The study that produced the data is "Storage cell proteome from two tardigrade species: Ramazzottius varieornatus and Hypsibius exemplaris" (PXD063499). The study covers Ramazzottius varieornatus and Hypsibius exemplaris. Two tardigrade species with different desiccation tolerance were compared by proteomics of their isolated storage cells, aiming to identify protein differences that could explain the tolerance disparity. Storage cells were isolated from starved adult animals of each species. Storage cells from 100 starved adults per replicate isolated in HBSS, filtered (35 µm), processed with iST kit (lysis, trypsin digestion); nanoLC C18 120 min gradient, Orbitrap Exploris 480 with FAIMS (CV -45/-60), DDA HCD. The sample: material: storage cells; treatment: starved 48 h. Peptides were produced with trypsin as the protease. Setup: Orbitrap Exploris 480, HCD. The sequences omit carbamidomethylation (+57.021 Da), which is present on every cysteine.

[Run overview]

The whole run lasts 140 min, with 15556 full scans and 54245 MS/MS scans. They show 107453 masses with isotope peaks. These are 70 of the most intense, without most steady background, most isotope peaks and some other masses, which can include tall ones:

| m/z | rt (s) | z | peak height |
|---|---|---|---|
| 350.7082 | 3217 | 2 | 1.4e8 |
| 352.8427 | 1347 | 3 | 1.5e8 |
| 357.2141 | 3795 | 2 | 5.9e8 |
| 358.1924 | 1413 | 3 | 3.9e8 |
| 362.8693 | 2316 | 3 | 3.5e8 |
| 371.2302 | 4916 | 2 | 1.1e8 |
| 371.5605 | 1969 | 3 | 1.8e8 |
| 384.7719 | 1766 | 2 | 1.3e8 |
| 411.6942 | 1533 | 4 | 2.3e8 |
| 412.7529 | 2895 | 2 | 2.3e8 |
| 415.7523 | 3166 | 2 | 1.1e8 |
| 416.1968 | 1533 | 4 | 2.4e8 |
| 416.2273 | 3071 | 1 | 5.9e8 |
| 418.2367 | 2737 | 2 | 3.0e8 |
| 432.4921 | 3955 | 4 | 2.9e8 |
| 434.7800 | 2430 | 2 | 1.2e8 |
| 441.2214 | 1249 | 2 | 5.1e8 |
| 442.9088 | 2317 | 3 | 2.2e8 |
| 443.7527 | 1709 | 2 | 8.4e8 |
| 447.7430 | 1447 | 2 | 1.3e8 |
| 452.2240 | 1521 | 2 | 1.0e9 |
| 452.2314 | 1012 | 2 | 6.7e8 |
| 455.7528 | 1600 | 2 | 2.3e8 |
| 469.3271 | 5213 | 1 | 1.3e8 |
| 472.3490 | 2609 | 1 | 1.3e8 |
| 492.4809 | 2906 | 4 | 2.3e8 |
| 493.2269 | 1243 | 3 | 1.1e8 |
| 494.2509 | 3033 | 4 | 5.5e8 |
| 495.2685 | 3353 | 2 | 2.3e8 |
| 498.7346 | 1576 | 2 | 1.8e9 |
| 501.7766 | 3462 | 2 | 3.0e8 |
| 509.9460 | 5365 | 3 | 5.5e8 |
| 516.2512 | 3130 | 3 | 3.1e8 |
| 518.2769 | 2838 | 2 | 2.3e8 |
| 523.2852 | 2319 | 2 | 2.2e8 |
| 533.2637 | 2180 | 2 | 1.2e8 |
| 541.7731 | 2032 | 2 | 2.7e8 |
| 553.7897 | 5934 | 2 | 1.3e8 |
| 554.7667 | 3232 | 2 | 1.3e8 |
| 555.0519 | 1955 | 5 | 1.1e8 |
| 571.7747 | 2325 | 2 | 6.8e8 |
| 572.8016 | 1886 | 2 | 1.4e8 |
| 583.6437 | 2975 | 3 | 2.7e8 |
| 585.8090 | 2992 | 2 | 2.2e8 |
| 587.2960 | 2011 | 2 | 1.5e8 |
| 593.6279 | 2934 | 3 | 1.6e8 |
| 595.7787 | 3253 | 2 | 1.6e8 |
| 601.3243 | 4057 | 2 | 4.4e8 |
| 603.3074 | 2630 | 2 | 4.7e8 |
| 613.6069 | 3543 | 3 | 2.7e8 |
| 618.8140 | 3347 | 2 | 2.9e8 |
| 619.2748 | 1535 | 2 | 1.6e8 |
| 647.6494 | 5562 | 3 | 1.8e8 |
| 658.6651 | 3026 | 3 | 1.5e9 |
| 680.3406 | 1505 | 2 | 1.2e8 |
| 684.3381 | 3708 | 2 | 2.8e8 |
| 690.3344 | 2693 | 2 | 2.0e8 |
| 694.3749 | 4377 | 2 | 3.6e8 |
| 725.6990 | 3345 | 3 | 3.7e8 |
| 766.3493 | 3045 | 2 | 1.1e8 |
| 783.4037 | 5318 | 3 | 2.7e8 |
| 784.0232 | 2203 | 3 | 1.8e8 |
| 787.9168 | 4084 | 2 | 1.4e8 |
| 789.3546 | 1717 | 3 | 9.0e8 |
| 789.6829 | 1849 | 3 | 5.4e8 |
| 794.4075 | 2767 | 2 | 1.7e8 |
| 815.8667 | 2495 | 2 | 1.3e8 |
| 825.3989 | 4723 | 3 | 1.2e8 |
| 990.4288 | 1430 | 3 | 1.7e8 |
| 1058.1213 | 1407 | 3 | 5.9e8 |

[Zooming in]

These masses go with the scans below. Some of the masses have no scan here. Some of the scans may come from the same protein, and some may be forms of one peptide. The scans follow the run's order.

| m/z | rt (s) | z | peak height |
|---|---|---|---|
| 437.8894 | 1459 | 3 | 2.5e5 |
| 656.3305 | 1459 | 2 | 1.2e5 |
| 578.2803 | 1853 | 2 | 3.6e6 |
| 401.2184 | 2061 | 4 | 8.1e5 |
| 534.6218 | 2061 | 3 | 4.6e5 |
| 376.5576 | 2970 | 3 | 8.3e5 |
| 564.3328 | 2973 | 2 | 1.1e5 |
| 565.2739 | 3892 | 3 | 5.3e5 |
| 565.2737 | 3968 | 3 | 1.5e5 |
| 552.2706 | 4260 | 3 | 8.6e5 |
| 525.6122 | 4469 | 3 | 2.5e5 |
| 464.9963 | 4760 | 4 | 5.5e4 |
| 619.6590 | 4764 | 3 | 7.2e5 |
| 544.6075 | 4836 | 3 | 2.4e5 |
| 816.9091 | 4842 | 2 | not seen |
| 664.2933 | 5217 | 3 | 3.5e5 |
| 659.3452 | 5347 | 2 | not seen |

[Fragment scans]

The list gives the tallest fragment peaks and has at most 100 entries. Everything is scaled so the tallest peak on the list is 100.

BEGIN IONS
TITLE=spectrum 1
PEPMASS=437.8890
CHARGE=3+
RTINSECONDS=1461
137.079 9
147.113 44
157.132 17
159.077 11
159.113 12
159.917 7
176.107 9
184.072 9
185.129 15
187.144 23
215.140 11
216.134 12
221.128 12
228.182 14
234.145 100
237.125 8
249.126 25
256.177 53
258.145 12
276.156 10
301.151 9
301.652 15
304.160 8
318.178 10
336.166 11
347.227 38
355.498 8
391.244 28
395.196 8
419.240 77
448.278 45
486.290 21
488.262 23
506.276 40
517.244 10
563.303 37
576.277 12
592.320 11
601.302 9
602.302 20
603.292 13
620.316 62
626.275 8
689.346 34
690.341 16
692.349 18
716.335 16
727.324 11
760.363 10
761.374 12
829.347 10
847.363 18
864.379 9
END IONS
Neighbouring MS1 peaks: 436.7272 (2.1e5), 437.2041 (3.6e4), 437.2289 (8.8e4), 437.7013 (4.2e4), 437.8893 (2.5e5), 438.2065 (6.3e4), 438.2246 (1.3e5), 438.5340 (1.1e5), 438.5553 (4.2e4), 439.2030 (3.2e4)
Sequence: RVYSNEDTISK - very strong
Fragment annotation: 147.11 [y1], 187.14 [internal TI-CO], 215.14 [internal TI], 216.13 [y2-H2O], 228.18 [a2], 234.15 [y2], 256.18 [b2], 301.65 [b5-H2O++], 347.23 [y3], 391.24 [a3], 419.24 [b3], 448.28 [y4], 488.26 [b4-H2O], 506.28 [b4], 563.30 [y5], 592.32 [a5], 602.30 [b5-H2O], 603.29 [b5-NH3], 620.32 [b5], 692.35 [y6], 847.36 [b7-NH3], 864.38 [b7]

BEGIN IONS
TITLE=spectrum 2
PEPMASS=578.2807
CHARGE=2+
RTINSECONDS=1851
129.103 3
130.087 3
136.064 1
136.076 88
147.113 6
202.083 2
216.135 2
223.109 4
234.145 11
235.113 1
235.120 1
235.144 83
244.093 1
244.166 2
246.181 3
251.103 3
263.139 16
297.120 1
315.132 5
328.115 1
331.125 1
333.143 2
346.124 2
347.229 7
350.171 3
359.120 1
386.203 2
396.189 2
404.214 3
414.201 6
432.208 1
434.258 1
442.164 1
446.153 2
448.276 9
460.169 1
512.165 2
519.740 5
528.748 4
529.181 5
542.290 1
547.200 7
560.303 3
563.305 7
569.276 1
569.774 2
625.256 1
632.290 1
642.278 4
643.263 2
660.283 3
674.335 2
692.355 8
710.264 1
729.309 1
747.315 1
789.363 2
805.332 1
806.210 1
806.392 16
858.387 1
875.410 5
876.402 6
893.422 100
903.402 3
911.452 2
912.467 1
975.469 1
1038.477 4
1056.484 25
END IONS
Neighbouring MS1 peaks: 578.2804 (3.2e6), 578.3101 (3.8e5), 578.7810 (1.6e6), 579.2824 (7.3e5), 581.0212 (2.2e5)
Relative to scan 1, this peptide measures about 156.10 Da lighter. The peaks in common include that scan's y1, y2, y3, y4 and y5. Shifted by that mass: scan 1's b3 to 263.14 (b2 here), b4 to 350.17 (b3 here).
Sequence: VYSNEDTISK - very strong
Fragment annotation: 129.10 [y1-H2O], 130.09 [y1-NH3], 136.08 [imm(Y)], 147.11 [y1], 202.08 [internal SN], 216.14 [y2-H2O], 223.11 [internal YS-CO], 234.15 [y2], 235.14 [a2], 244.09 [internal NE], 251.10 [internal YS], 263.14 [b2], 328.12 [internal EDT-H2O], 331.13 [internal SNE], 346.12 [internal EDT], 347.23 [y3], 350.17 [b3], 359.12 [internal NED], 446.15 [internal SNED], 448.28 [y4], 460.17 [internal NEDT], 519.74 [y9-H2O++], 528.75 [y9++], 563.31 [y5], 569.28 [prec-H2O++], 674.34 [y6-H2O], 789.36 [y7-NH3], 806.39 [y7], 875.41 [y8-H2O], 876.40 [y8-NH3], 893.42 [y8], 1038.48 [y9-H2O], 1056.48 [y9]

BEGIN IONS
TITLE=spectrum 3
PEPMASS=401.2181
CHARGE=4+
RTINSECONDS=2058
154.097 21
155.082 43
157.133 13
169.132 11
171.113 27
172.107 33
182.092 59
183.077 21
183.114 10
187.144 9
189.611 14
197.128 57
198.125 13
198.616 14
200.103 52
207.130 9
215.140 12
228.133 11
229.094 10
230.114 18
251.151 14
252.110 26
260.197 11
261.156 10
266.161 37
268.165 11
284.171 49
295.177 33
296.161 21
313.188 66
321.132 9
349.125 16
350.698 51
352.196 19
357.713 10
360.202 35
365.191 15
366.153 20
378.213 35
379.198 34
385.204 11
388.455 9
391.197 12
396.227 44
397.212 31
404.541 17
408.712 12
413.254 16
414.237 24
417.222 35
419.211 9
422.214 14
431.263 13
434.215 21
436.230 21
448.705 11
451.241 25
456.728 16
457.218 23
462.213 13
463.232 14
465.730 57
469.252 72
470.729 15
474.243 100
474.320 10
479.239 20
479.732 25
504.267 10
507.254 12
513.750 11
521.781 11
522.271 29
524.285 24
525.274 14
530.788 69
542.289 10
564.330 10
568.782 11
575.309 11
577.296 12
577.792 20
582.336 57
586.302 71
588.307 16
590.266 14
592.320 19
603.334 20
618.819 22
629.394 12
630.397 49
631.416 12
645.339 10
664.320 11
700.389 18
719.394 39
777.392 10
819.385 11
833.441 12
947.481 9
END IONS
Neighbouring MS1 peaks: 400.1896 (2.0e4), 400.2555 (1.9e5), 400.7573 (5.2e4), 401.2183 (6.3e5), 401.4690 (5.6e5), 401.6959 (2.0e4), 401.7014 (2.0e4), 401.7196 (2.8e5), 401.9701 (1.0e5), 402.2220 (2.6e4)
Sequence: QALTQLNNHLGQHK - very strong
Fragment annotation: 171.11 [internal LG], 172.11 [a2], 182.09 [b2-H2O], 183.08 [b2-NH3], 187.14 [internal LT-CO], 197.13 [internal LT-H2O], 200.10 [b2], 215.14 [internal LT], 228.13 [internal LN], 229.09 [internal NN], 230.11 [internal TQ], 251.15 [internal HL], 252.11 [internal NH], 266.16 [y2-H2O], 284.17 [y2], 295.18 [b3-H2O], 296.16 [b3-NH3], 313.19 [b3], 360.20 [y6++], 365.19 [internal NHL], 366.15 [internal NNH], 396.23 [b4-H2O], 397.21 [b4-NH3], 408.71 [y7-NH3++], 414.24 [b4], 417.22 [y7++], 422.21 [internal NHLG], 436.23 [internal HLGQ], 451.24 [y4-H2O], 465.73 [y8-NH3++], 469.25 [y4], 474.24 [y8++], 479.24 [internal LNNH], 522.27 [y9-NH3++], 524.29 [b5-H2O], 530.79 [y9++], 542.29 [b5], 582.34 [y5], 586.30 [y10-NH3++], 645.34 [y11++], 719.39 [y6], 833.44 [y7], 947.48 [y8]

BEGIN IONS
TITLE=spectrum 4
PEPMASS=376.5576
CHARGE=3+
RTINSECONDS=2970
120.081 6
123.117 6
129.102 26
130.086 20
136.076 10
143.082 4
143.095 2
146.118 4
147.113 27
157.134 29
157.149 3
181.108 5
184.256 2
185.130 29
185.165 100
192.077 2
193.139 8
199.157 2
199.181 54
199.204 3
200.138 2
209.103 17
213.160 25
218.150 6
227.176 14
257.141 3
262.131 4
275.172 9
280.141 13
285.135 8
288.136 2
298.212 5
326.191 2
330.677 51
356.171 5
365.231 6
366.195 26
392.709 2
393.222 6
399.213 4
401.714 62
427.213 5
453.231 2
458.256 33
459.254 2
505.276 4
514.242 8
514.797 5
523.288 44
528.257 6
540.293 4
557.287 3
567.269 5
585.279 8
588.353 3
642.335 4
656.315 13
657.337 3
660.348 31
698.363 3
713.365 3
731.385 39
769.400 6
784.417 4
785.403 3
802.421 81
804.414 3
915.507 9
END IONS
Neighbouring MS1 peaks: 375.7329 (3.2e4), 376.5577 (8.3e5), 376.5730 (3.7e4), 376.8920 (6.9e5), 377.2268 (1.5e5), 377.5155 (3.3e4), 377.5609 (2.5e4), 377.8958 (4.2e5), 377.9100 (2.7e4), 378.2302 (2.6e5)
Sequence: VLIAAHFTGAK - very strong
Fragment annotation: 120.08 [imm(F)], 129.10 [y1-H2O], 130.09 [y1-NH3], 143.08 [internal AA], 147.11 [y1], 157.13 [internal IA-CO], 181.11 [internal AH-CO], 185.13 [internal IA], 185.17 [a2], 199.18 [internal LI-CO], 200.14 [y2-H2O], 209.10 [internal AH], 213.16 [b2], 218.15 [y2], 227.18 [internal LI], 257.14 [internal HF-CO], 275.17 [y3], 280.14 [internal AAH], 285.14 [internal HF], 298.21 [internal LIA], 330.68 [y6++], 356.17 [internal AHF], 366.20 [y7++], 392.71 [y8-H2O++], 393.22 [internal IAAH], 401.71 [y8++], 458.26 [y9++], 505.28 [y5-H2O], 514.80 [y10++], 523.29 [y5], 642.34 [y6-H2O], 660.35 [y6], 731.39 [y7], 784.42 [y8-H2O], 785.40 [y8-NH3], 802.42 [y8], 915.51 [y9]

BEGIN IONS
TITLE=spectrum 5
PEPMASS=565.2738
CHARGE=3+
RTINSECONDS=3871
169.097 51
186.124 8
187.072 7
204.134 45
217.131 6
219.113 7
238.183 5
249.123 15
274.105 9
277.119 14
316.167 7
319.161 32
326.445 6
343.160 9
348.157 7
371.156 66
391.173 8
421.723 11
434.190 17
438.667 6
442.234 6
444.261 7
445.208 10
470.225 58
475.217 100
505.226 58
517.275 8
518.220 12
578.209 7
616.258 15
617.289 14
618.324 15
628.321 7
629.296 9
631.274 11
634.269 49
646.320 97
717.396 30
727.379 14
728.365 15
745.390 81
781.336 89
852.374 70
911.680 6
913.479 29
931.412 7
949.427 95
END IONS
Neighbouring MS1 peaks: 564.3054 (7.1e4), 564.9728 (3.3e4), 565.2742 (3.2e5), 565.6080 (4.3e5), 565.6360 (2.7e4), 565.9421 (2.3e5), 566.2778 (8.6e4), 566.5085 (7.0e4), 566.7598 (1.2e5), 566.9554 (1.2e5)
Sequence: KFPSGEVPAFEADDGK - very strong
Fragment annotation: 169.10 [internal PA], 186.12 [y2-H2O], 187.07 [internal GE], 204.13 [y2], 219.11 [internal AF], 249.12 [internal FE-CO], 274.11 [internal SGE], 277.12 [internal FE], 316.17 [internal PAF], 319.16 [y3], 348.16 [internal AFE], 371.16 [internal PSGE], 391.17 [y7++], 421.72 [b8++], 434.19 [y4], 445.21 [internal PAFE], 470.23 [internal PSGEV], 475.22 [y9++], 505.23 [y5], 517.28 [b5], 616.26 [y6-H2O], 618.32 [a6], 629.30 [b6-NH3], 631.27 [internal PAFEAD], 634.27 [y6], 646.32 [b6], 717.40 [a7], 727.38 [b7-H2O], 728.37 [b7-NH3], 745.39 [b7], 781.34 [y7], 852.37 [y8], 913.48 [b9], 931.41 [y9-H2O], 949.43 [y9]

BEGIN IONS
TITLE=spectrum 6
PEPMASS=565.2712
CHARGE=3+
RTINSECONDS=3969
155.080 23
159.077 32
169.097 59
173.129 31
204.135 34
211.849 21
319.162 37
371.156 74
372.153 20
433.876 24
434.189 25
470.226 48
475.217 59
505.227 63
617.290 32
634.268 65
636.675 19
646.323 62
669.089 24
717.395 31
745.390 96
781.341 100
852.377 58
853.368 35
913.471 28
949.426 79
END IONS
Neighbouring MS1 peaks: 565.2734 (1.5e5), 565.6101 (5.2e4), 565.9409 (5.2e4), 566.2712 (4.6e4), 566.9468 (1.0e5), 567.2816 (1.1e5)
Same precursor as scan 5, but 2 min later. Recurring here: that scan's y3, y4, y5, y6, y7, y8, y9 and y9++.
Sequence: KFPSGEVPAFEADDGK - strong
Fragment annotation: 169.10 [internal PA], 204.14 [y2], 319.16 [y3], 371.16 [internal PSGE], 434.19 [y4], 470.23 [internal PSGEV], 475.22 [y9++], 505.23 [y5], 634.27 [y6], 646.32 [b6], 717.40 [a7], 745.39 [b7], 781.34 [y7], 852.38 [y8], 913.47 [b9], 949.43 [y9]

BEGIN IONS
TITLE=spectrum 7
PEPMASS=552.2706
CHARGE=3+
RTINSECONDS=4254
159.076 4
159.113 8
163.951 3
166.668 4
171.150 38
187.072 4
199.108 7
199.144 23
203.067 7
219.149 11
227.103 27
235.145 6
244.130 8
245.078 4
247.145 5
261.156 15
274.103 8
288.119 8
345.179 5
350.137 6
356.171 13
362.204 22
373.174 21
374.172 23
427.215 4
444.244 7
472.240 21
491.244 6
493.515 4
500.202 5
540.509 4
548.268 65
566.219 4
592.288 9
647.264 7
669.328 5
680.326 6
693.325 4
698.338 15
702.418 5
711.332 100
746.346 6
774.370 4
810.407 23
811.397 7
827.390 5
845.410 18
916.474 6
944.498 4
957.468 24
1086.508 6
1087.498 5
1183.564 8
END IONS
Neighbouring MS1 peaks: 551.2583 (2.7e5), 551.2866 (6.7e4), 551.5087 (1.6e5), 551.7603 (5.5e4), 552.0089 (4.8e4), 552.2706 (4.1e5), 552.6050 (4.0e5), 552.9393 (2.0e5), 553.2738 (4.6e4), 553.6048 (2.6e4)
Sequence: VVSDAPEFVYGETNK - very strong
Fragment annotation: 159.08 [internal DA-CO], 171.15 [a2], 187.07 [internal DA], 199.11 [internal PE-CO], 199.14 [b2], 203.07 [internal SD], 219.15 [internal FV-CO], 227.10 [internal PE], 244.13 [y2-NH3], 247.15 [internal FV], 261.16 [y2], 274.10 [internal SDA], 288.12 [internal GET], 345.18 [y3-NH3], 350.14 [internal YGE], 356.17 [y6++], 362.20 [y3], 373.17 [internal VSDA], 374.17 [internal PEF], 444.24 [a5], 472.24 [b5], 491.24 [y4], 548.27 [y5], 592.29 [y10++], 680.33 [b7-H2O], 693.33 [y6-H2O], 698.34 [b7], 711.33 [y6], 810.41 [y7], 827.39 [b8-H2O], 845.41 [b8], 957.47 [y8], 1086.51 [y9], 1183.56 [y10]

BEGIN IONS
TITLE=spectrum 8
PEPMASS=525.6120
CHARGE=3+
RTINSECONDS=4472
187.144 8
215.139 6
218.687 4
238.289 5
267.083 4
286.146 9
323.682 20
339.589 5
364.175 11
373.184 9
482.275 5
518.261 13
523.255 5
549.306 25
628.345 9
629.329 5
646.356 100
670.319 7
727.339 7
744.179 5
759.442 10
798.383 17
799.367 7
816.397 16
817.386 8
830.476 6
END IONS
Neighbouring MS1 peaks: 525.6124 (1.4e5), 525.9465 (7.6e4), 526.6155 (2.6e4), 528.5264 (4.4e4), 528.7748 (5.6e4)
Sequence: EKDPFQALPPGTFK - strong
Fragment annotation: 323.68 [y6++], 364.18 [b6-H2O++], 373.18 [b6++], 549.31 [y5], 628.35 [y6-H2O], 629.33 [y6-NH3], 646.36 [y6], 727.34 [b6-H2O], 759.44 [y7], 798.38 [b7-H2O], 799.37 [b7-NH3], 816.40 [b7], 830.48 [y8]

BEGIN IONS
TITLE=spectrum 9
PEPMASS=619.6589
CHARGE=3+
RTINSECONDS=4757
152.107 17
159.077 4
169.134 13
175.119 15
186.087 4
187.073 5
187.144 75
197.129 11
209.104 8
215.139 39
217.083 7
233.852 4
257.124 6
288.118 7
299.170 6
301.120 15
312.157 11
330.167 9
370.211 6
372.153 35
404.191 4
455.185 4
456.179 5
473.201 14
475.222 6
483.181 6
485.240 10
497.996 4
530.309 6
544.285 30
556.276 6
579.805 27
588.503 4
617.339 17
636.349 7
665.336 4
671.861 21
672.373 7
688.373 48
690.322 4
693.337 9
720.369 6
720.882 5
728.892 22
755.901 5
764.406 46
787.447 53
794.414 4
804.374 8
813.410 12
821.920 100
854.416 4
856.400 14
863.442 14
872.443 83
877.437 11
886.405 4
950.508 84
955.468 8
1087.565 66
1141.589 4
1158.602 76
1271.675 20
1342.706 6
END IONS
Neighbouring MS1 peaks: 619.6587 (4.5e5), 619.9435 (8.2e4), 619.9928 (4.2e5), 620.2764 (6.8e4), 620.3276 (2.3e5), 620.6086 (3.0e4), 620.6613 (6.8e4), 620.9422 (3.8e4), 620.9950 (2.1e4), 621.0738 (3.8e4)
Sequence: LTDANAIAHYVASNQLR - very strong
Fragment annotation: 159.08 [internal AS], 175.12 [y1], 186.09 [internal AN], 187.07 [internal DA], 187.14 [a2], 197.13 [b2-H2O], 209.10 [internal AH], 215.14 [b2], 217.08 [internal TD], 257.12 [internal ANA], 288.12 [internal TDA], 299.17 [internal NAI], 312.16 [b3-H2O], 330.17 [b3], 370.21 [internal ANAI], 372.15 [internal DANA], 530.31 [y4], 544.29 [y9++], 579.81 [y10++], 617.34 [y5], 636.35 [y11++], 671.86 [y12++], 688.37 [y6], 720.37 [y13-NH3++], 728.89 [y13++], 755.90 [y14-NH3++], 764.41 [y14++], 787.45 [y7], 813.41 [y15-NH3++], 821.92 [y15++], 863.44 [y16-H2O++], 872.44 [y16++], 950.51 [y8], 1087.57 [y9], 1141.59 [y10-NH3], 1158.60 [y10], 1271.68 [y11], 1342.71 [y12]

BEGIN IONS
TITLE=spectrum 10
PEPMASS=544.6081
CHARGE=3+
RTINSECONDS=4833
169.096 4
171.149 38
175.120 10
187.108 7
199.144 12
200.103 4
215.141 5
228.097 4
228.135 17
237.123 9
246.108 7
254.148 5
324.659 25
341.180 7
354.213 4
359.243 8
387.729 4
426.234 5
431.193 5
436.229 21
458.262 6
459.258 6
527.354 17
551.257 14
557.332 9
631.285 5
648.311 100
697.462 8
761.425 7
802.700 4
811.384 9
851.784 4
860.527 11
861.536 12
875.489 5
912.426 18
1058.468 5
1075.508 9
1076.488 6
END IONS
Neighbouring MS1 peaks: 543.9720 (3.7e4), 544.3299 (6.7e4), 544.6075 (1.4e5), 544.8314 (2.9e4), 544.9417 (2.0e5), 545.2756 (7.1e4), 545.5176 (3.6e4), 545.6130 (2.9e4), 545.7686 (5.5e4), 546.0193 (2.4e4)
Sequence: VVSGTLYTYPDNFR - very strong
Fragment annotation: 169.10 [internal VS-H2O], 171.15 [a2], 175.12 [y1], 187.11 [internal VS], 199.14 [b2], 215.14 [internal TL], 228.10 [internal SGT-H2O], 246.11 [internal SGT], 324.66 [y5++], 426.23 [b5-H2O], 436.23 [y3], 551.26 [y4], 557.33 [b6], 631.29 [y5-NH3], 648.31 [y5], 811.38 [y6], 912.43 [y7], 1058.47 [y8-NH3]

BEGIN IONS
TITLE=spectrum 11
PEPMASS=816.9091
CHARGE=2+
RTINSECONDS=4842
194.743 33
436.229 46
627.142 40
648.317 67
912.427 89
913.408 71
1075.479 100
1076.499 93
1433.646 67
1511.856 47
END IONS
Sequence: VVSGTLYTYPDNFR picked at isotope +1 - strong
Fragment annotation: 436.23 [y3], 648.32 [y5], 912.43 [y7], 1075.48 [y8], 1433.65 [y12]

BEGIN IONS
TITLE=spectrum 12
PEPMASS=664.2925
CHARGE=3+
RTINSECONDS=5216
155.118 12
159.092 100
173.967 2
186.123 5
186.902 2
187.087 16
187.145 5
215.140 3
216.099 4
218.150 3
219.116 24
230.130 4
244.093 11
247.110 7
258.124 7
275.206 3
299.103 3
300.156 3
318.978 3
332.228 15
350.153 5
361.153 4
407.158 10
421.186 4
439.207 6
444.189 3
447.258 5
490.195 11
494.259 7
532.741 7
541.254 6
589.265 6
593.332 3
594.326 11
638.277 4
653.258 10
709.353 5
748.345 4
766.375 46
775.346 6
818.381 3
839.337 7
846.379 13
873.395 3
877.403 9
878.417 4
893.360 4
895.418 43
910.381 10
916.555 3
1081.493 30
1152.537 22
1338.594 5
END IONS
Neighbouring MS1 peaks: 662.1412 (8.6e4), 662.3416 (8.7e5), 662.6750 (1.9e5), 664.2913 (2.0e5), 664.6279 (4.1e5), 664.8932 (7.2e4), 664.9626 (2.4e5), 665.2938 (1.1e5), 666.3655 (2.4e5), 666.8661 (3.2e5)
Sequence: M(ox)VNEYWAWEGDFDGKK - very strong
Fragment annotation: 159.09 [imm(W)], 186.12 [internal GK], 216.10 [internal NE-CO], 219.12 [a2], 230.13 [internal WA-CO], 244.09 [internal NE], 247.11 [b2], 258.12 [internal WA], 275.21 [y2], 332.23 [y3], 361.15 [b3], 407.16 [internal NEY], 421.19 [internal YWA], 439.21 [y8-H2O++], 444.19 [internal AWEG], 447.26 [y4], 490.20 [b4], 532.74 [y9-NH3++], 541.25 [y9++], 589.27 [b5-CH4SO], 594.33 [y5], 653.26 [b5], 709.35 [y6], 766.38 [y7], 839.34 [b6], 846.38 [b7-CH4SO], 877.40 [y8-H2O], 893.36 [b7-NH3], 895.42 [y8], 910.38 [b7], 1081.49 [y9], 1152.54 [y10], 1338.59 [y11]

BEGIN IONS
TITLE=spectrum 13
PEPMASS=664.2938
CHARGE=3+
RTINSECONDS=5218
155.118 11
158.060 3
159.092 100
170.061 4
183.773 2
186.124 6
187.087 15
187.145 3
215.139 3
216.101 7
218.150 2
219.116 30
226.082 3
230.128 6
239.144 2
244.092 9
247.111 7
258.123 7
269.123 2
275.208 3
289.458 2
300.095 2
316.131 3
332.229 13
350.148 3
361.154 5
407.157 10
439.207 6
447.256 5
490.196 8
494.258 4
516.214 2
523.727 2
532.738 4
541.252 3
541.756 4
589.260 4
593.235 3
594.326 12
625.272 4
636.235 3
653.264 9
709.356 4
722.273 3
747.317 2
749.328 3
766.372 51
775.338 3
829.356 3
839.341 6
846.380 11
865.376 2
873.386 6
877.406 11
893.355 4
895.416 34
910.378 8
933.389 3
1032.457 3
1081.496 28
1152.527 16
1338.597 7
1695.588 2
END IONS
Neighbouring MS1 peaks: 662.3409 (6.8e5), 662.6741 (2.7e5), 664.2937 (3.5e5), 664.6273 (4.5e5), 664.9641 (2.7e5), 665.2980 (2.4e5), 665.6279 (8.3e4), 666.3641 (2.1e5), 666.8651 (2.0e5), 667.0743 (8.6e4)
The same precursor as scan 12 and at about the same time. Recurring here: scan 12's y4, y5, y6, y7, y8, y9, y9++ and y10.
Sequence: M(ox)VNEYWAWEGDFDGKK - very strong
Fragment annotation: 159.09 [imm(W)], 186.12 [internal GK], 219.12 [a2], 226.08 [internal NE-H2O], 230.13 [internal WA-CO], 244.09 [internal NE], 247.11 [b2], 258.12 [internal WA], 275.21 [y2], 316.13 [internal WE], 332.23 [y3], 350.15 [internal YW], 361.15 [b3], 407.16 [internal NEY], 439.21 [y8-H2O++], 447.26 [y4], 490.20 [b4], 532.74 [y9-NH3++], 541.25 [y9++], 541.76 [y9++ isotope], 589.26 [b5-CH4SO], 593.24 [internal NEYW], 594.33 [y5], 636.24 [b5-NH3], 653.26 [b5], 709.36 [y6], 766.37 [y7], 775.34 [b6-CH4SO], 839.34 [b6], 846.38 [b7-CH4SO], 877.41 [y8-H2O], 893.36 [b7-NH3], 895.42 [y8], 910.38 [b7], 1032.46 [b8-CH4SO], 1081.50 [y9], 1152.53 [y10]

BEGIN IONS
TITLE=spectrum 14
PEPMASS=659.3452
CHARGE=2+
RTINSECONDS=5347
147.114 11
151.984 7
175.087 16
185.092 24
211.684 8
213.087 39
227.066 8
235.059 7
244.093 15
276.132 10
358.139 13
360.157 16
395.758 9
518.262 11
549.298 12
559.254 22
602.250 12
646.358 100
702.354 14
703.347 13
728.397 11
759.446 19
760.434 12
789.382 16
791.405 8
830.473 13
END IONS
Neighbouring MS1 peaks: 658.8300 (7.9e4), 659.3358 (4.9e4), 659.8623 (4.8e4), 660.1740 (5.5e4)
Relative to scan 8, this peptide measures about 257.14 Da lighter. The peaks in common include that scan's y5, y6, y7 and y8. Moved by the same mass: scan 8's b7 to 559.25 (b5 here).
Sequence: DPFQALPPGTFK - very strong
Fragment annotation: 147.11 [y1], 185.09 [a2], 213.09 [b2], 360.16 [b3], 549.30 [y5], 559.25 [b5], 646.36 [y6], 759.45 [y7], 830.47 [y8]

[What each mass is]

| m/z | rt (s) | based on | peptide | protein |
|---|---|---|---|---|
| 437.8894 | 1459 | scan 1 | RVYSNEDTISK | Elongation factor 1-gamma (A0A1D1VEB3) |
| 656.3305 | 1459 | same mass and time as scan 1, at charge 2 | RVYSNEDTISK | Elongation factor 1-gamma (A0A1D1VEB3) |
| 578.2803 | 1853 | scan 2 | VYSNEDTISK | Elongation factor 1-gamma (A0A1D1VEB3) |
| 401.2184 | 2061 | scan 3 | QALTQLNNHLGQHK | Elongation factor 1-gamma (A0A1D1VEB3) |
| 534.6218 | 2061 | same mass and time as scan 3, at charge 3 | QALTQLNNHLGQHK | Elongation factor 1-gamma (A0A1D1VEB3) |
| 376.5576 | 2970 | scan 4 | VLIAAHFTGAK | Elongation factor 1-gamma (A0A1D1VEB3) |
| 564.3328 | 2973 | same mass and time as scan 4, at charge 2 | VLIAAHFTGAK | Elongation factor 1-gamma (A0A1D1VEB3) |
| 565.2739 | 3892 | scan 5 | KFPSGEVPAFEADDGK | Elongation factor 1-gamma (A0A1D1VEB3) |
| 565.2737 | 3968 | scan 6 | KFPSGEVPAFEADDGK | Elongation factor 1-gamma (A0A1D1VEB3) |
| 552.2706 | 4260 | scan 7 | VVSDAPEFVYGETNK | Elongation factor 1-gamma (A0A1D1VEB3) |
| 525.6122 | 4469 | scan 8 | EKDPFQALPPGTFK | Elongation factor 1-gamma (A0A1D1VEB3) |
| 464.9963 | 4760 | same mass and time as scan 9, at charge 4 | LTDANAIAHYVASNQLR | Elongation factor 1-gamma (A0A1D1VEB3) |
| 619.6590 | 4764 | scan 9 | LTDANAIAHYVASNQLR | Elongation factor 1-gamma (A0A1D1VEB3) |
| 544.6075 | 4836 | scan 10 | VVSGTLYTYPDNFR | Elongation factor 1-gamma (A0A1D1VEB3) |
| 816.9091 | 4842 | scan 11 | VVSGTLYTYPDNFR picked at isotope +1 | Elongation factor 1-gamma (A0A1D1VEB3) |
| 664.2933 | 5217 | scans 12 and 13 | M(ox)VNEYWAWEGDFDGKK | Elongation factor 1-gamma (A0A1D1VEB3) |
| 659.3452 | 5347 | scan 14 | DPFQALPPGTFK | Elongation factor 1-gamma (A0A1D1VEB3) |

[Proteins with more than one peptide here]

- Scans 1, 2, 3, 4, 5, 6, 7, 8, 9, 10, 11, 12, 13 and 14: 11 peptides of Elongation factor 1-gamma (RvY_09564-1, A0A1D1VEB3). These scans cover residues 2-15, 19-29, 32-46, 53-68, 71-87, 138-151, 287-300, 306-316 and 423-438 of its 446 residues.